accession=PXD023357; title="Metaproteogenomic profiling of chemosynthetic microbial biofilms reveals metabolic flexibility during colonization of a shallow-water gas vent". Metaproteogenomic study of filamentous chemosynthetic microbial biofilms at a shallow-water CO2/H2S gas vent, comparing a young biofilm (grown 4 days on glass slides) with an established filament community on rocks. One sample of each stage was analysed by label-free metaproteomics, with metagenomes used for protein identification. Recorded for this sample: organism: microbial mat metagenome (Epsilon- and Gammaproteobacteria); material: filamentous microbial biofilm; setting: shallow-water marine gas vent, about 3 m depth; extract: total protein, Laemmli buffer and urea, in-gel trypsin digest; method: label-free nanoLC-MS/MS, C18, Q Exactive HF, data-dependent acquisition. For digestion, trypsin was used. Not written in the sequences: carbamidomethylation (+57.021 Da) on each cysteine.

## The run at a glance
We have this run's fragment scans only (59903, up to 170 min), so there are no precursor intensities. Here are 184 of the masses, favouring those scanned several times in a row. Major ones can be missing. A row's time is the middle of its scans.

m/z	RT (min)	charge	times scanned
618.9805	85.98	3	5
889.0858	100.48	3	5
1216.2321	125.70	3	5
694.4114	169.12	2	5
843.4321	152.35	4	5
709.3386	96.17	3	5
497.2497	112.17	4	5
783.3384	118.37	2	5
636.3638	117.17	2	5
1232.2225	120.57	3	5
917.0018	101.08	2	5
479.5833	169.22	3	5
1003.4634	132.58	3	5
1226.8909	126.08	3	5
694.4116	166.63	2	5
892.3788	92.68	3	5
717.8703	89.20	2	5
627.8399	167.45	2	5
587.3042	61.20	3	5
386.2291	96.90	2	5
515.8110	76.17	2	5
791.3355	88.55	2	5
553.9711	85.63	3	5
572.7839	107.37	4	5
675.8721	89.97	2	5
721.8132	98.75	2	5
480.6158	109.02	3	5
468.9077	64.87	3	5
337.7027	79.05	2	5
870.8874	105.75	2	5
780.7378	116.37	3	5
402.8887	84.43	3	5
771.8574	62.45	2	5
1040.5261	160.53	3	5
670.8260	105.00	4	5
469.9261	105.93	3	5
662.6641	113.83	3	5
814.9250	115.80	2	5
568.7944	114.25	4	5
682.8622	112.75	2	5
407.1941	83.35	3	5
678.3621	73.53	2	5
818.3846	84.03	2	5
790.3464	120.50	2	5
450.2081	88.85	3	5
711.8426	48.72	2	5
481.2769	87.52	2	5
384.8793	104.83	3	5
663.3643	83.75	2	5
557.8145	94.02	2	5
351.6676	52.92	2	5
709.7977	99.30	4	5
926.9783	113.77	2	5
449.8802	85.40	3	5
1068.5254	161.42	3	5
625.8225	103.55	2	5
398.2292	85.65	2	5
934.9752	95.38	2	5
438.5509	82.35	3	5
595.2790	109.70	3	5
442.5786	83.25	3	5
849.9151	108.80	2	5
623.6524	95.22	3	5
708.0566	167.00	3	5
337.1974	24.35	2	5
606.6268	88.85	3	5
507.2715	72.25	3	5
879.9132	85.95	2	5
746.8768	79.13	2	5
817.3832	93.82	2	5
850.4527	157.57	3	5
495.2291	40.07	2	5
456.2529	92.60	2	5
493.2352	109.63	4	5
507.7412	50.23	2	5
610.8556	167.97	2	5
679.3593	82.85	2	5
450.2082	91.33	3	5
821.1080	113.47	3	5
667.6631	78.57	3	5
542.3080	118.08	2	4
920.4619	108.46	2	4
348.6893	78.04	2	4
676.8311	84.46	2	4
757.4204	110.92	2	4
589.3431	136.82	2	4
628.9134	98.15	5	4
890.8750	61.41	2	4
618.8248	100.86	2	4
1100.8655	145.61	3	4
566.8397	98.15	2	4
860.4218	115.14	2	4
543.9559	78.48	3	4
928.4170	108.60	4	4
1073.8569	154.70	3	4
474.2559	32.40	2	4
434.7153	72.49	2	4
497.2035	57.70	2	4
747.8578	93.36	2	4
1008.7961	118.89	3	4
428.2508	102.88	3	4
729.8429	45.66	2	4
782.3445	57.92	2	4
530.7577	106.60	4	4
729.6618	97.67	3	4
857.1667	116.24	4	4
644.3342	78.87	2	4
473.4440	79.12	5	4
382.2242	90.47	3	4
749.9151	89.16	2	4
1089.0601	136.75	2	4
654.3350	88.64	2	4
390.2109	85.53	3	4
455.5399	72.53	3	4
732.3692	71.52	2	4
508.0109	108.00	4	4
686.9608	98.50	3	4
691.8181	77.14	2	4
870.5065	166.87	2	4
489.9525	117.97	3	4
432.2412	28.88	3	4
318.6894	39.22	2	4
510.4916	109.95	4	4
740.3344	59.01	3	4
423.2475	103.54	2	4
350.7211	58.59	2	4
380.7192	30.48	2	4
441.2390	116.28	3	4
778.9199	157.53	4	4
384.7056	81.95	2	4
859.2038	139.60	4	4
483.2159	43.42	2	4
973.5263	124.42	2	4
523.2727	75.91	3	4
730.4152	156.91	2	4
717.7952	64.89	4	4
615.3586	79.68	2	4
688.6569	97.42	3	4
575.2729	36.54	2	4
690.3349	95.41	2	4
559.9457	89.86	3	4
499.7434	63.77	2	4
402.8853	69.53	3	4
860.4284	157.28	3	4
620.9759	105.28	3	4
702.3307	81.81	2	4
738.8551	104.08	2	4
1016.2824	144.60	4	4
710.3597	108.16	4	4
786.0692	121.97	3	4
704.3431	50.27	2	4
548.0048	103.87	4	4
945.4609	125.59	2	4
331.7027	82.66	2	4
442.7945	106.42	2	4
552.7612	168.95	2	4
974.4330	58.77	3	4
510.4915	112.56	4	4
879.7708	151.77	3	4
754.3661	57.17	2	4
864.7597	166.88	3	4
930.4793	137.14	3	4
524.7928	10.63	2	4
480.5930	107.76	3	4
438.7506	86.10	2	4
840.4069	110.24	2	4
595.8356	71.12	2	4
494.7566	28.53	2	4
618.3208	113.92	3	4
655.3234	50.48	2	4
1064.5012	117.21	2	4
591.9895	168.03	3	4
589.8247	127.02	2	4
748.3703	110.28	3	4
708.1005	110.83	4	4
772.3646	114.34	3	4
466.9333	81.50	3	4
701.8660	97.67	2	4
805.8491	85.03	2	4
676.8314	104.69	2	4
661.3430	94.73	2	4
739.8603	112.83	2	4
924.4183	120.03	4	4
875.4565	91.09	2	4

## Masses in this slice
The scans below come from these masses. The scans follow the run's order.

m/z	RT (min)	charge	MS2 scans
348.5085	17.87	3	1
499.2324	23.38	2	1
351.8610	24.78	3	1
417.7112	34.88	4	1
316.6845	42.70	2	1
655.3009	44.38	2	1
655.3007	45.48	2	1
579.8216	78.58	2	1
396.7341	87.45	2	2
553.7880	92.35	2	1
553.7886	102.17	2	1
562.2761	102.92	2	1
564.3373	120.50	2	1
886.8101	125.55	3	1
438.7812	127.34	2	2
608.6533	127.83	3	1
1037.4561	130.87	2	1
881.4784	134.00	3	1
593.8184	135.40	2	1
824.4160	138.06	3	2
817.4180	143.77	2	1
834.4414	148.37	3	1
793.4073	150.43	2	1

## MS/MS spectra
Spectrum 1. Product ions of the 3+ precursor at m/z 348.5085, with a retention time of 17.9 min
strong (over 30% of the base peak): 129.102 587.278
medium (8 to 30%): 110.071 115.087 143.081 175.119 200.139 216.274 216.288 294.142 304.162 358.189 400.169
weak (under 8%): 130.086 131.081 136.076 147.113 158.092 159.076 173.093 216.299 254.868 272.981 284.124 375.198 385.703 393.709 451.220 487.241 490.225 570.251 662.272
Candidate peptides:
1. AADAKPGEER (99%)
Annotation: 175.119 [y1]; 304.162 [y2]; 490.225 [y4]; 587.278 [y5]; 294.142 [y5++]; 358.189 [y6++]; 393.709 [y7++]; 451.220 [y8++]; 143.081 [b2]; 158.092 [y1-NH3]; 570.251 [y5-NH3]; 115.087 [a2]; 200.139 [int AK]; 284.124 [int PGE]

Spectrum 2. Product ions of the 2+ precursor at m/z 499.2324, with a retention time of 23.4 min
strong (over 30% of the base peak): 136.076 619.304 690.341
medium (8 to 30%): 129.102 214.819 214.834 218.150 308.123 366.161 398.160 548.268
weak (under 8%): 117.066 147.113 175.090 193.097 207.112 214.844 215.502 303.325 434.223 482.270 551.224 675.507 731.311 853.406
Candidate peptides:
1. SGYAANSEAK (99%)
Annotation: 147.113 [y1]; 218.150 [y2]; 434.223 [y4]; 548.268 [y5]; 619.304 [y6]; 690.341 [y7]; 853.406 [y8]; 308.123 [b3]; 129.102 [y1-H2O]; 117.066 [a2]; 136.076 [Imm-Y]

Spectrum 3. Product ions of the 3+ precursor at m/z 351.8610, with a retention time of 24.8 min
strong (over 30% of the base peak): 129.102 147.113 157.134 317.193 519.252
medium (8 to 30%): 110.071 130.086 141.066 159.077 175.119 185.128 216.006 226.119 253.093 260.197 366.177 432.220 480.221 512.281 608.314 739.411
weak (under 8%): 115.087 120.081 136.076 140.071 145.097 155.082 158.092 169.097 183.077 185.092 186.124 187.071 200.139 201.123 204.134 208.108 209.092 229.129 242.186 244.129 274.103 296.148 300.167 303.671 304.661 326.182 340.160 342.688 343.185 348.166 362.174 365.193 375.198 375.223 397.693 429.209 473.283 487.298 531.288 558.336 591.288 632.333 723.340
Candidate peptides:
1. ADKNLHDIK (99%)
Annotation: 147.113 [y1]; 260.197 [y2]; 375.223 [y3]; 512.281 [y4]; 739.411 [y6]; 187.071 [b2]; 429.209 [b4]; 397.693 [b7++]; 129.102 [y1-H2O]; 130.086 [y1-NH3]; 242.186 [y2-H2O]; 159.077 [a2]; 365.193 [int NLH]; 366.177 [int LHD]; 480.221 [int NLHD]; 110.071 [Imm-H]

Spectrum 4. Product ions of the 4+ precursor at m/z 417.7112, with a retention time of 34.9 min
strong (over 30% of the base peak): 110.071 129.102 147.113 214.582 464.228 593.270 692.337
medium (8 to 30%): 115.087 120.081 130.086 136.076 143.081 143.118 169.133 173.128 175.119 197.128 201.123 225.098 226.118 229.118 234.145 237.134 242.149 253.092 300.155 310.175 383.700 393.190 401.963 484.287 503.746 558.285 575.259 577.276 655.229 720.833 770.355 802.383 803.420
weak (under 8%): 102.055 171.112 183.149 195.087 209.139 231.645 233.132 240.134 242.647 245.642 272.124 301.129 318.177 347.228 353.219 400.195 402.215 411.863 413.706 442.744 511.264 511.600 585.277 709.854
Candidate peptides:
1. KVGDVYHVHGHEYK (99%)
Annotation: 147.113 [y1]; 310.175 [y2]; 770.355 [y6]; 503.746 [y8++]; 585.277 [y9++]; 720.833 [y12++]; 129.102 [y1-H2O]; 130.086 [y1-NH3]; 272.124 [int VGD]; 400.195 [int VYH]; 102.055 [Imm-E]; 110.071 [Imm-H]; 136.076 [Imm-Y]

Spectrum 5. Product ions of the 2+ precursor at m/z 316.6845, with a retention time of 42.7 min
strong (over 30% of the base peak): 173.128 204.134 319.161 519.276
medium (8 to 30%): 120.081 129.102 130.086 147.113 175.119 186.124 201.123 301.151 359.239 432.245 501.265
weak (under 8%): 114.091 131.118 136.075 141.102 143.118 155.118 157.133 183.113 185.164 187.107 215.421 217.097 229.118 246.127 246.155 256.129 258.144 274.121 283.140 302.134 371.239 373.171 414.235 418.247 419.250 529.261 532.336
Candidate peptides: unknown

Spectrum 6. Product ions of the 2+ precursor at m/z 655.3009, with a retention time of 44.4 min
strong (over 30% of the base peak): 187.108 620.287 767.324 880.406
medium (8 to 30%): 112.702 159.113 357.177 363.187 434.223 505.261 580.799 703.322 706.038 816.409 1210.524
Candidate peptides:
1. VSNELM(+15.99)DAATDK (99%)
Annotation: 363.187 [y3]; 434.223 [y4]; 505.261 [y5]; 620.287 [y6]; 767.324 [y7]; 880.406 [y8]; 1210.524 [y11]; 187.108 [b2]; 703.322 [y7-CH4SO]; 816.409 [y8-CH4SO]; 159.113 [a2]; 357.177 [int NEL]

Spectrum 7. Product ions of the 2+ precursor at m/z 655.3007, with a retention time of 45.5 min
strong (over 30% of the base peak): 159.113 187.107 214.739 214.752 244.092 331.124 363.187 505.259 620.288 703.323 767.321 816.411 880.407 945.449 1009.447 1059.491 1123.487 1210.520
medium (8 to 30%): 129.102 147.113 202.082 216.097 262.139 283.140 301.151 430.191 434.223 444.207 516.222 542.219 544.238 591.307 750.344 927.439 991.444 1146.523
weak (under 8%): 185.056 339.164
Same precursor as scan 6. The peaks in common include that scan's b2, y3, y4, y5, y6, y7, y8 and y11.
Candidate peptides:
1. VSNELM(+15.99)DAATDK (99%)
Annotation: 147.113 [y1]; 262.139 [y2]; 363.187 [y3]; 434.223 [y4]; 505.259 [y5]; 620.288 [y6]; 767.321 [y7]; 880.407 [y8]; 1009.447 [y9]; 1123.487 [y10]; 1210.520 [y11]; 187.107 [b2]; 301.151 [b3]; 430.191 [b4]; 129.102 [y1-H2O]; 703.323 [y7-CH4SO]; 816.411 [y8-CH4SO]; 945.449 [y9-CH4SO]; 991.444 [y9-H2O]; 1059.491 [y10-CH4SO]; 1146.523 [y11-CH4SO]; 283.140 [b3-H2O]; 159.113 [a2]; 202.082 [int SN]; 216.097 [int NE-CO]; 244.092 [int NE]; 331.124 [int SNE]; 444.207 [int SNEL]

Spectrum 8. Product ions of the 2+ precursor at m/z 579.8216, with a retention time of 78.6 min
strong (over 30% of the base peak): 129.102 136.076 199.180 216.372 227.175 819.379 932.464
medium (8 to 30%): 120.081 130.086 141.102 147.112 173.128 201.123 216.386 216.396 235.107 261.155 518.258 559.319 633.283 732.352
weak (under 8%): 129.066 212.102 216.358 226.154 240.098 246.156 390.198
Candidate peptides:
1. LLISVDQEGGK (99%)
Annotation: 147.112 [y1]; 261.155 [y3]; 390.198 [y4]; 518.258 [y5]; 633.283 [y6]; 732.352 [y7]; 819.379 [y8]; 932.464 [y9]; 227.175 [b2]; 129.102 [y1-H2O]; 130.086 [y1-NH3]; 199.180 [a2]; 173.128 [int IS-CO]; 201.123 [int IS]

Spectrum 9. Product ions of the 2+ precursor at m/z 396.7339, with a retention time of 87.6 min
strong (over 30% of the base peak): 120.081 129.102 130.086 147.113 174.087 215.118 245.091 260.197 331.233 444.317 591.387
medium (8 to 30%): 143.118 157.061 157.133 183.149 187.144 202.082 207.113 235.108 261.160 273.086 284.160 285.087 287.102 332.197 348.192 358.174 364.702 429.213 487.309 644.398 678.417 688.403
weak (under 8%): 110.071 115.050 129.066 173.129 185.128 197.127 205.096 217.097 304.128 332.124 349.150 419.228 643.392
Candidate peptides:
1. NSFLALK (99%)
Annotation: 147.113 [y1]; 260.197 [y2]; 331.233 [y3]; 444.317 [y4]; 591.387 [y5]; 678.417 [y6]; 202.082 [b2]; 349.150 [b3]; 129.102 [y1-H2O]; 130.086 [y1-NH3]; 332.124 [b3-NH3]; 174.087 [a2]; 157.133 [int LA-CO]; 185.128 [int LA]; 207.113 [int SF-CO]; 217.097 [int SF-H2O]; 235.108 [int SF]; 261.160 [int FL]; 332.197 [int FLA]; 348.192 [int SFL]; 419.228 [int SFLA]; 120.081 [Imm-F]

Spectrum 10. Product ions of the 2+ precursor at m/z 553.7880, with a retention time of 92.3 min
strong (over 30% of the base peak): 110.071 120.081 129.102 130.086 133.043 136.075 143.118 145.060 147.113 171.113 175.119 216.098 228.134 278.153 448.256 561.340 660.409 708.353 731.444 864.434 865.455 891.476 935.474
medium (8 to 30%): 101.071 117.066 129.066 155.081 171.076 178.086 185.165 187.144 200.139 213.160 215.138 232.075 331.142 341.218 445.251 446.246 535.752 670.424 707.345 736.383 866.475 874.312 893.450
Candidate peptides:
1. SGACAVLGIMK (99%)
Annotation: 147.113 [y1]; 278.153 [y2]; 448.256 [y4]; 561.340 [y5]; 660.409 [y6]; 731.444 [y7]; 891.476 [y8]; 446.246 [y8++]; 145.060 [b2]; 216.098 [b3]; 129.102 [y1-H2O]; 130.086 [y1-NH3]; 117.066 [a2]; 331.142 [int CAV]; 341.218 [int AVLG]; 133.043 [Imm-C(cam)]

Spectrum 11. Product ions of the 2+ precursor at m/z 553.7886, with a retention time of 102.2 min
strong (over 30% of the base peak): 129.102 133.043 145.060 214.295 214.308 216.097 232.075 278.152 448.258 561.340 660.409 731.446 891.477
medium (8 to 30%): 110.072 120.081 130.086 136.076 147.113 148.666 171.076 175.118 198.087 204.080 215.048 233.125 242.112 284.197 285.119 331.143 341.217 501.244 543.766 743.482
Same precursor as scan 10, but 10 min later. Recurring here: that scan's b3, y1, y2, y4, y5, y6, y7 and y8.
Candidate peptides:
1. SGACAVLGIMK (99%)
Annotation: 147.113 [y1]; 278.152 [y2]; 448.258 [y4]; 561.340 [y5]; 660.409 [y6]; 731.446 [y7]; 891.477 [y8]; 145.060 [b2]; 216.097 [b3]; 129.102 [y1-H2O]; 130.086 [y1-NH3]; 198.087 [b3-H2O]; 204.080 [int AC-CO]; 232.075 [int AC]; 284.197 [int AVL]; 331.143 [int CAV]; 341.217 [int AVLG]; 133.043 [Imm-C(cam)]

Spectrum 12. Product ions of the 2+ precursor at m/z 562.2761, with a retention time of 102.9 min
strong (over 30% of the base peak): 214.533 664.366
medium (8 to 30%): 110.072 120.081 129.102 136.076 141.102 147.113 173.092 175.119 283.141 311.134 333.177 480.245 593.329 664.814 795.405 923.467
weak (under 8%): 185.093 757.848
Candidate peptides:
1. EAGAMALFGEK (99%)
Annotation: 147.113 [y1]; 333.177 [y3]; 480.245 [y4]; 593.329 [y5]; 664.366 [y6]; 795.405 [y7]; 923.467 [y9]; 129.102 [y1-H2O]; 311.134 [b4-H2O]; 173.092 [a2]; 120.081 [Imm-F]

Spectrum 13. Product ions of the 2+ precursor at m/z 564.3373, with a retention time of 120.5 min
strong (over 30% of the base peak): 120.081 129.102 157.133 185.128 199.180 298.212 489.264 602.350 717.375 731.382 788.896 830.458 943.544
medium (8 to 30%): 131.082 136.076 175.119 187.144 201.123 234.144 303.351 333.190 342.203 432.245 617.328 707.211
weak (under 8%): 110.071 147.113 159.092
Candidate peptides:
1. LALIDLGPTSK (99%)
Annotation: 147.113 [y1]; 234.144 [y2]; 432.245 [y4]; 489.264 [y5]; 602.350 [y6]; 717.375 [y7]; 830.458 [y8]; 943.544 [y9]; 185.128 [b2]; 298.212 [b3]; 129.102 [y1-H2O]; 157.133 [a2]; 342.203 [int LID]

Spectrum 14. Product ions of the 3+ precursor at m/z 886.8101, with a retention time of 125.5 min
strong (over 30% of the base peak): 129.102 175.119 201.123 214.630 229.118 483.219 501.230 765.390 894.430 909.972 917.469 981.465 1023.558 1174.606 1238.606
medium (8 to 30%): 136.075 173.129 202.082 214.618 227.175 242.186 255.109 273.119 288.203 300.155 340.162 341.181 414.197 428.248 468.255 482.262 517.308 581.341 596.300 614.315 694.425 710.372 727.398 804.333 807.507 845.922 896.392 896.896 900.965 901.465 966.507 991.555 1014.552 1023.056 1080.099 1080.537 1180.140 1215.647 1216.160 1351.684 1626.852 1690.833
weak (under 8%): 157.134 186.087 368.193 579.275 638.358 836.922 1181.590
Candidate peptides:
1. DIANSILIKPNQIGTVSETM(+15.99)QTIR (99%)
Annotation: 175.119 [y1]; 288.203 [y2]; 517.308 [y4]; 765.390 [y6]; 894.430 [y7]; 981.465 [y8]; 1080.537 [y9]; 1181.590 [y10]; 1238.606 [y11]; 1351.684 [y12]; 1690.833 [y15]; 845.922 [y15++]; 909.972 [y16++]; 966.507 [y17++]; 1023.056 [y18++]; 1180.140 [y21++]; 1215.647 [y22++]; 229.118 [b2]; 300.155 [b3]; 414.197 [b4]; 501.230 [b5]; 614.315 [b6]; 727.398 [b7]; 917.469 [y8-CH4SO]; 1174.606 [y11-CH4SO]; 1626.852 [y15-CH4SO]; 836.922 [y15-H2O++]; 900.965 [y16-H2O++]; 901.465 [y16-NH3++]; 1014.552 [y18-NH3++]; 483.219 [b5-H2O]; 596.300 [b6-H2O]; 710.372 [b7-NH3]; 581.341 [b11-H2O++]; 201.123 [a2]; 186.087 [int AN]; 202.082 [int NS]; 227.175 [int IL]; 242.186 [int IK]; 255.109 [int ANS-H2O]; 273.119 [int ANS]; 340.162 [int PNQ]; 428.248 [int NSIL]; 468.255 [int KPNQ]; 1023.558 [y18++ iso1]

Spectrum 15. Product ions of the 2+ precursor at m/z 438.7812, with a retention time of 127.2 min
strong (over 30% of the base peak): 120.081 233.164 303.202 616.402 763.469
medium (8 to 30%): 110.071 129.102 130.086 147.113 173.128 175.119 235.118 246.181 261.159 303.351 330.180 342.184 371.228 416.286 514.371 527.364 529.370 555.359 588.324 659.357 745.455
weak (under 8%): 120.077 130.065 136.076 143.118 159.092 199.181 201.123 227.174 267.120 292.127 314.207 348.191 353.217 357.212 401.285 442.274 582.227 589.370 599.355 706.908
Candidate peptides:
1. IFSLLGVK (99%)
Annotation: 147.113 [y1]; 246.181 [y2]; 303.202 [y3]; 416.286 [y4]; 529.370 [y5]; 616.402 [y6]; 763.469 [y7]; 261.159 [b2]; 348.191 [b3]; 129.102 [y1-H2O]; 130.086 [y1-NH3]; 745.455 [y7-H2O]; 330.180 [b3-H2O]; 233.164 [a2]; 173.128 [int SL-CO]; 199.181 [int LL-CO]; 201.123 [int SL]; 227.174 [int LL]; 314.207 [int SLL]; 371.228 [int SLLG]; 120.081 [Imm-F]

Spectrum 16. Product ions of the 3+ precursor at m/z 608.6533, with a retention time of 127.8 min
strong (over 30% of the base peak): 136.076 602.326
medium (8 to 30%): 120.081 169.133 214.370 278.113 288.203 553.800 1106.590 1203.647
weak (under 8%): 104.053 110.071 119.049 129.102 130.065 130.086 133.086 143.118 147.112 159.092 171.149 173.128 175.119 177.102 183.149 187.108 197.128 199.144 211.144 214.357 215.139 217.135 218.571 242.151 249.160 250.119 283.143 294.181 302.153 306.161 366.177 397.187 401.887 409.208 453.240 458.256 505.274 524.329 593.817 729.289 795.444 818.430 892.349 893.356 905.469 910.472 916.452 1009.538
Candidate peptides:
1. GGYFPVPPVDQLHE(+14.02)VR (35%)
2. anything else (65%)
Annotation: 175.119 [y1]; 795.444 [y6]; 910.472 [y7]; 1009.538 [y8]; 505.274 [y8++]; 1106.590 [y9]; 553.800 [y9++]; 1203.647 [y10]; 602.326 [y10++]; 278.113 [b3]; 593.817 [y10-NH3++]; 250.119 [a3]; 169.133 [int PV-CO]; 197.128 [int PV]; 242.151 [int QL]; 294.181 [int PVP]; 409.208 [int PPVD]; 110.071 [Imm-H]; 120.081 [Imm-F]; 136.076 [Imm-Y]

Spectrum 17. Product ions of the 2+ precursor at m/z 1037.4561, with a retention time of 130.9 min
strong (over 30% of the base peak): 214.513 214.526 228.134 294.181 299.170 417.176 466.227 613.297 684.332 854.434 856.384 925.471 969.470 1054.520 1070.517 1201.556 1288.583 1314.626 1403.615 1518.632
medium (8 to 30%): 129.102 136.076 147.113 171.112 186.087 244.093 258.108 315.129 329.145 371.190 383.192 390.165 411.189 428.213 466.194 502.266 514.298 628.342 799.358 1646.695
Candidate peptides:
1. LNAEQDDSMTLGDAFGDFK (99%)
Annotation: 147.113 [y1]; 294.181 [y2]; 466.227 [y4]; 613.297 [y5]; 684.332 [y6]; 799.358 [y7]; 856.384 [y8]; 969.470 [y9]; 1070.517 [y10]; 1201.556 [y11]; 1288.583 [y12]; 1403.615 [y13]; 1518.632 [y14]; 1646.695 [y15]; 228.134 [b2]; 299.170 [b3]; 428.213 [b4]; 129.102 [y1-H2O]; 411.189 [b4-NH3]; 171.112 [int LG]; 186.087 [int NA]; 244.093 [int QD]; 258.108 [int EQ]; 315.129 [int NAE]; 329.145 [int AEQ]

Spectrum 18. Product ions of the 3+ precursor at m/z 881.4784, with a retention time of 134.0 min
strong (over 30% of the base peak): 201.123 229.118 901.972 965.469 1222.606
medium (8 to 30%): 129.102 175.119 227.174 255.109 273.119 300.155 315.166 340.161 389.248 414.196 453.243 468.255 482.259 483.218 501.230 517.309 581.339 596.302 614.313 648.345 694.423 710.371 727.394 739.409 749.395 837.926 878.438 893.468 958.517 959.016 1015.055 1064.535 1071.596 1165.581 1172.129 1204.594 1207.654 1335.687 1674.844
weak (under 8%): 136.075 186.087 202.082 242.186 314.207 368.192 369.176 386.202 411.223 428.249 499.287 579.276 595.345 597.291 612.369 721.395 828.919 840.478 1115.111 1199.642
Compared with scan 14, this peptide measures about 16.00 Da lighter. Recurring here: scan 14's b2, b3, b4, b5, b6, b7, y1 and y4. Moved by the same mass: scan 14's y6 to 749.395, y7 to 878.438, y8 to 965.469, y9 to 1064.535, y10 to 1165.581.
Candidate peptides:
1. DIANSILIKPNQIGTVSETMQTIR (99%)
Annotation: 175.119 [y1]; 389.248 [y3]; 517.309 [y4]; 648.345 [y5]; 749.395 [y6]; 878.438 [y7]; 965.469 [y8]; 1064.535 [y9]; 1165.581 [y10]; 1222.606 [y11]; 1335.687 [y12]; 1674.844 [y15]; 837.926 [y15++]; 901.972 [y16++]; 958.517 [y17++]; 1015.055 [y18++]; 1071.596 [y19++]; 1115.111 [y20++]; 1172.129 [y21++]; 1207.654 [y22++]; 229.118 [b2]; 300.155 [b3]; 414.196 [b4]; 501.230 [b5]; 614.313 [b6]; 727.394 [b7]; 840.478 [b8]; 1204.594 [y11-H2O]; 828.919 [y15-H2O++]; 893.468 [y16-NH3++]; 483.218 [b5-H2O]; 596.302 [b6-H2O]; 597.291 [b6-NH3]; 710.371 [b7-NH3]; 581.339 [b11-H2O++]; 201.123 [a2]; 386.202 [a4]; 186.087 [int AN]; 202.082 [int NS]; 227.174 [int IL]; 242.186 [int IK]; 255.109 [int ANS-H2O]; 273.119 [int ANS]; 314.207 [int SIL]; 315.166 [int NSI]; 340.161 [int PNQ]; 428.249 [int NSIL]; 453.243 [int PNQI]; 468.255 [int KPNQ]; 959.016 [y17++ iso1]

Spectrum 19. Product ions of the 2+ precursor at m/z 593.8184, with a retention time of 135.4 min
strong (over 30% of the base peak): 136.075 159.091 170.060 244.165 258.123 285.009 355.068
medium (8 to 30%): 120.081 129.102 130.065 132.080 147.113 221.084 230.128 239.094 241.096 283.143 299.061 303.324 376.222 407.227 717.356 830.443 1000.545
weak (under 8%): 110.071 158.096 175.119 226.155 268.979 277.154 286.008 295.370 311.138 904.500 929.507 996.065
Candidate peptides:
1. WAVIYFYPK (99%)
Annotation: 147.113 [y1]; 244.165 [y2]; 407.227 [y3]; 717.356 [y5]; 830.443 [y6]; 929.507 [y7]; 1000.545 [y8]; 258.123 [b2]; 129.102 [y1-H2O]; 226.155 [y2-H2O]; 230.128 [a2]; 277.154 [int IY]; 283.143 [int YF-CO]; 311.138 [int YF]; 376.222 [int VIY]; 120.081 [Imm-F]; 136.075 [Imm-Y]; 159.091 [Imm-W]

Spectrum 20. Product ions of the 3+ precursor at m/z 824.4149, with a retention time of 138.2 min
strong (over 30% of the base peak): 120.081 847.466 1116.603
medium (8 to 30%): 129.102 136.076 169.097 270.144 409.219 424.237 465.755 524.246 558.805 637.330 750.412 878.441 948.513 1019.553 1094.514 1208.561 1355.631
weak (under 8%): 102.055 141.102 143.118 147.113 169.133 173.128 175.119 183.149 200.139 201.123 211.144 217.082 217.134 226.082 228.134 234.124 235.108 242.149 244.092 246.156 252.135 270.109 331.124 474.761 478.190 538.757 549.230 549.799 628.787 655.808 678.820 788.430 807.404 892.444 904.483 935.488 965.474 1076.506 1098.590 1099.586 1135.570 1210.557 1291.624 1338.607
Candidate peptides:
1. VKGLM(+15.99)DFAAENFPSTPLLDYAR (90%)
Annotation: 175.119 [y1]; 246.156 [y2]; 409.219 [y3]; 524.246 [y4]; 637.330 [y5]; 750.412 [y6]; 847.466 [y7]; 424.237 [y7++]; 948.513 [y8]; 474.761 [y8++]; 807.404 [b7]; 878.441 [b8]; 465.755 [y8-H2O++]; 211.144 [b2-NH3]; 226.082 [int EN-H2O]; 235.108 [int YA]; 244.092 [int EN]; 102.055 [Imm-E]; 120.081 [Imm-F]; 136.076 [Imm-Y]

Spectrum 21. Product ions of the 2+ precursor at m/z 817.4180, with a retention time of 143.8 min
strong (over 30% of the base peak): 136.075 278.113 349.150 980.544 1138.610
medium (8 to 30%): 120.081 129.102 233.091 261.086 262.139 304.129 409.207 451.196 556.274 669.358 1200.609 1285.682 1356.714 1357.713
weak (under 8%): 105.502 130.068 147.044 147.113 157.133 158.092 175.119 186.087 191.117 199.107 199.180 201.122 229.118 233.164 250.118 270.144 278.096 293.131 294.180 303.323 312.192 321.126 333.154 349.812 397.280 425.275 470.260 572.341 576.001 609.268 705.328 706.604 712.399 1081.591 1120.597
Candidate peptides: no confident match

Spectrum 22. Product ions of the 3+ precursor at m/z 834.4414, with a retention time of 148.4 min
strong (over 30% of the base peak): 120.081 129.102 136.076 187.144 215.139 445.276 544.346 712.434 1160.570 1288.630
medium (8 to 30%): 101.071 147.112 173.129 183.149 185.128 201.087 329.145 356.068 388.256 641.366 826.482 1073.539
Candidate peptides:
1. TLMVTILAEQIGASSCNPAVGGLAK (90%)
Annotation: 147.112 [y1]; 388.256 [y4]; 445.276 [y5]; 544.346 [y6]; 712.434 [y8]; 826.482 [y9]; 1073.539 [y11]; 1160.570 [y12]; 1288.630 [y14]; 215.139 [b2]; 129.102 [y1-H2O]; 641.366 [b6-H2O]; 187.144 [a2]; 185.128 [int LA]; 201.087 [int AE]; 329.145 [int AEQ]; 101.071 [Imm-Q]

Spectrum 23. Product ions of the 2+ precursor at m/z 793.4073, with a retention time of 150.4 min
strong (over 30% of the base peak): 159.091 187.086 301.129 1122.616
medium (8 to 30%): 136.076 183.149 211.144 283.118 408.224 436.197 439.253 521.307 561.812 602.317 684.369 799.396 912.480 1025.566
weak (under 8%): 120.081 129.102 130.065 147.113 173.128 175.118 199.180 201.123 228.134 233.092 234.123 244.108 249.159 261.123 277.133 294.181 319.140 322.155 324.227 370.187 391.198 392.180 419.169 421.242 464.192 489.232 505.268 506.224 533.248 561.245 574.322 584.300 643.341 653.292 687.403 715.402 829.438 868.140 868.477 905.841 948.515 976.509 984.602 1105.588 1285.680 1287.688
Candidate peptides:
1. GGWYPLIDYINFK (99%)
Annotation: 147.113 [y1]; 294.181 [y2]; 408.224 [y3]; 521.307 [y4]; 684.369 [y5]; 799.396 [y6]; 912.480 [y7]; 1025.566 [y8]; 1122.616 [y9]; 561.812 [y9++]; 1285.680 [y10]; 643.341 [y10++]; 301.129 [b3]; 464.192 [b4]; 561.245 [b5]; 129.102 [y1-H2O]; 391.198 [y3-NH3]; 1105.588 [y9-NH3]; 283.118 [b3-H2O]; 436.197 [a4]; 533.248 [a5]; 183.149 [int PL-CO]; 211.144 [int PL]; 228.134 [int IN]; 244.108 [int GW]; 261.123 [int YP]; 324.227 [int PLI]; 392.180 [int IDY]; 439.253 [int PLID]; 505.268 [int LIDY]; 506.224 [int DYIN]; 602.317 [int PLIDY]; 715.402 [int PLIDYI]; 120.081 [Imm-F]; 136.076 [Imm-Y]; 159.091 [Imm-W]

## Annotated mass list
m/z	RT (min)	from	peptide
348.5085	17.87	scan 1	AADAKPGEER
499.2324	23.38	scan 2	SGYAANSEAK
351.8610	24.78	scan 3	ADKNLHDIK
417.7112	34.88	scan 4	KVGDVYHVHGHEYK
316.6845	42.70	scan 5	unknown
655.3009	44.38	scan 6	VSNELM(+15.99)DAATDK
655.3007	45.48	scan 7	VSNELM(+15.99)DAATDK
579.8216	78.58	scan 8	LLISVDQEGGK
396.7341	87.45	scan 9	NSFLALK
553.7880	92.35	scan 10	SGACAVLGIMK
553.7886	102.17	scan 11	SGACAVLGIMK
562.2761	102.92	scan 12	EAGAMALFGEK
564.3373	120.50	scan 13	LALIDLGPTSK
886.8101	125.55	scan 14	DIANSILIKPNQIGTVSETM(+15.99)QTIR
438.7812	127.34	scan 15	IFSLLGVK
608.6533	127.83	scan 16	GGYFPVPPVDQLHE(+14.02)VR (only a guess)
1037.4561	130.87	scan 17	LNAEQDDSMTLGDAFGDFK
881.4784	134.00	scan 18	DIANSILIKPNQIGTVSETMQTIR
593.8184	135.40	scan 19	WAVIYFYPK
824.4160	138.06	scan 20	VKGLM(+15.99)DFAAENFPSTPLLDYAR
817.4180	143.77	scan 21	unknown
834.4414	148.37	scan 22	TLMVTILAEQIGASSCNPAVGGLAK
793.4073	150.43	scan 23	GGWYPLIDYINFK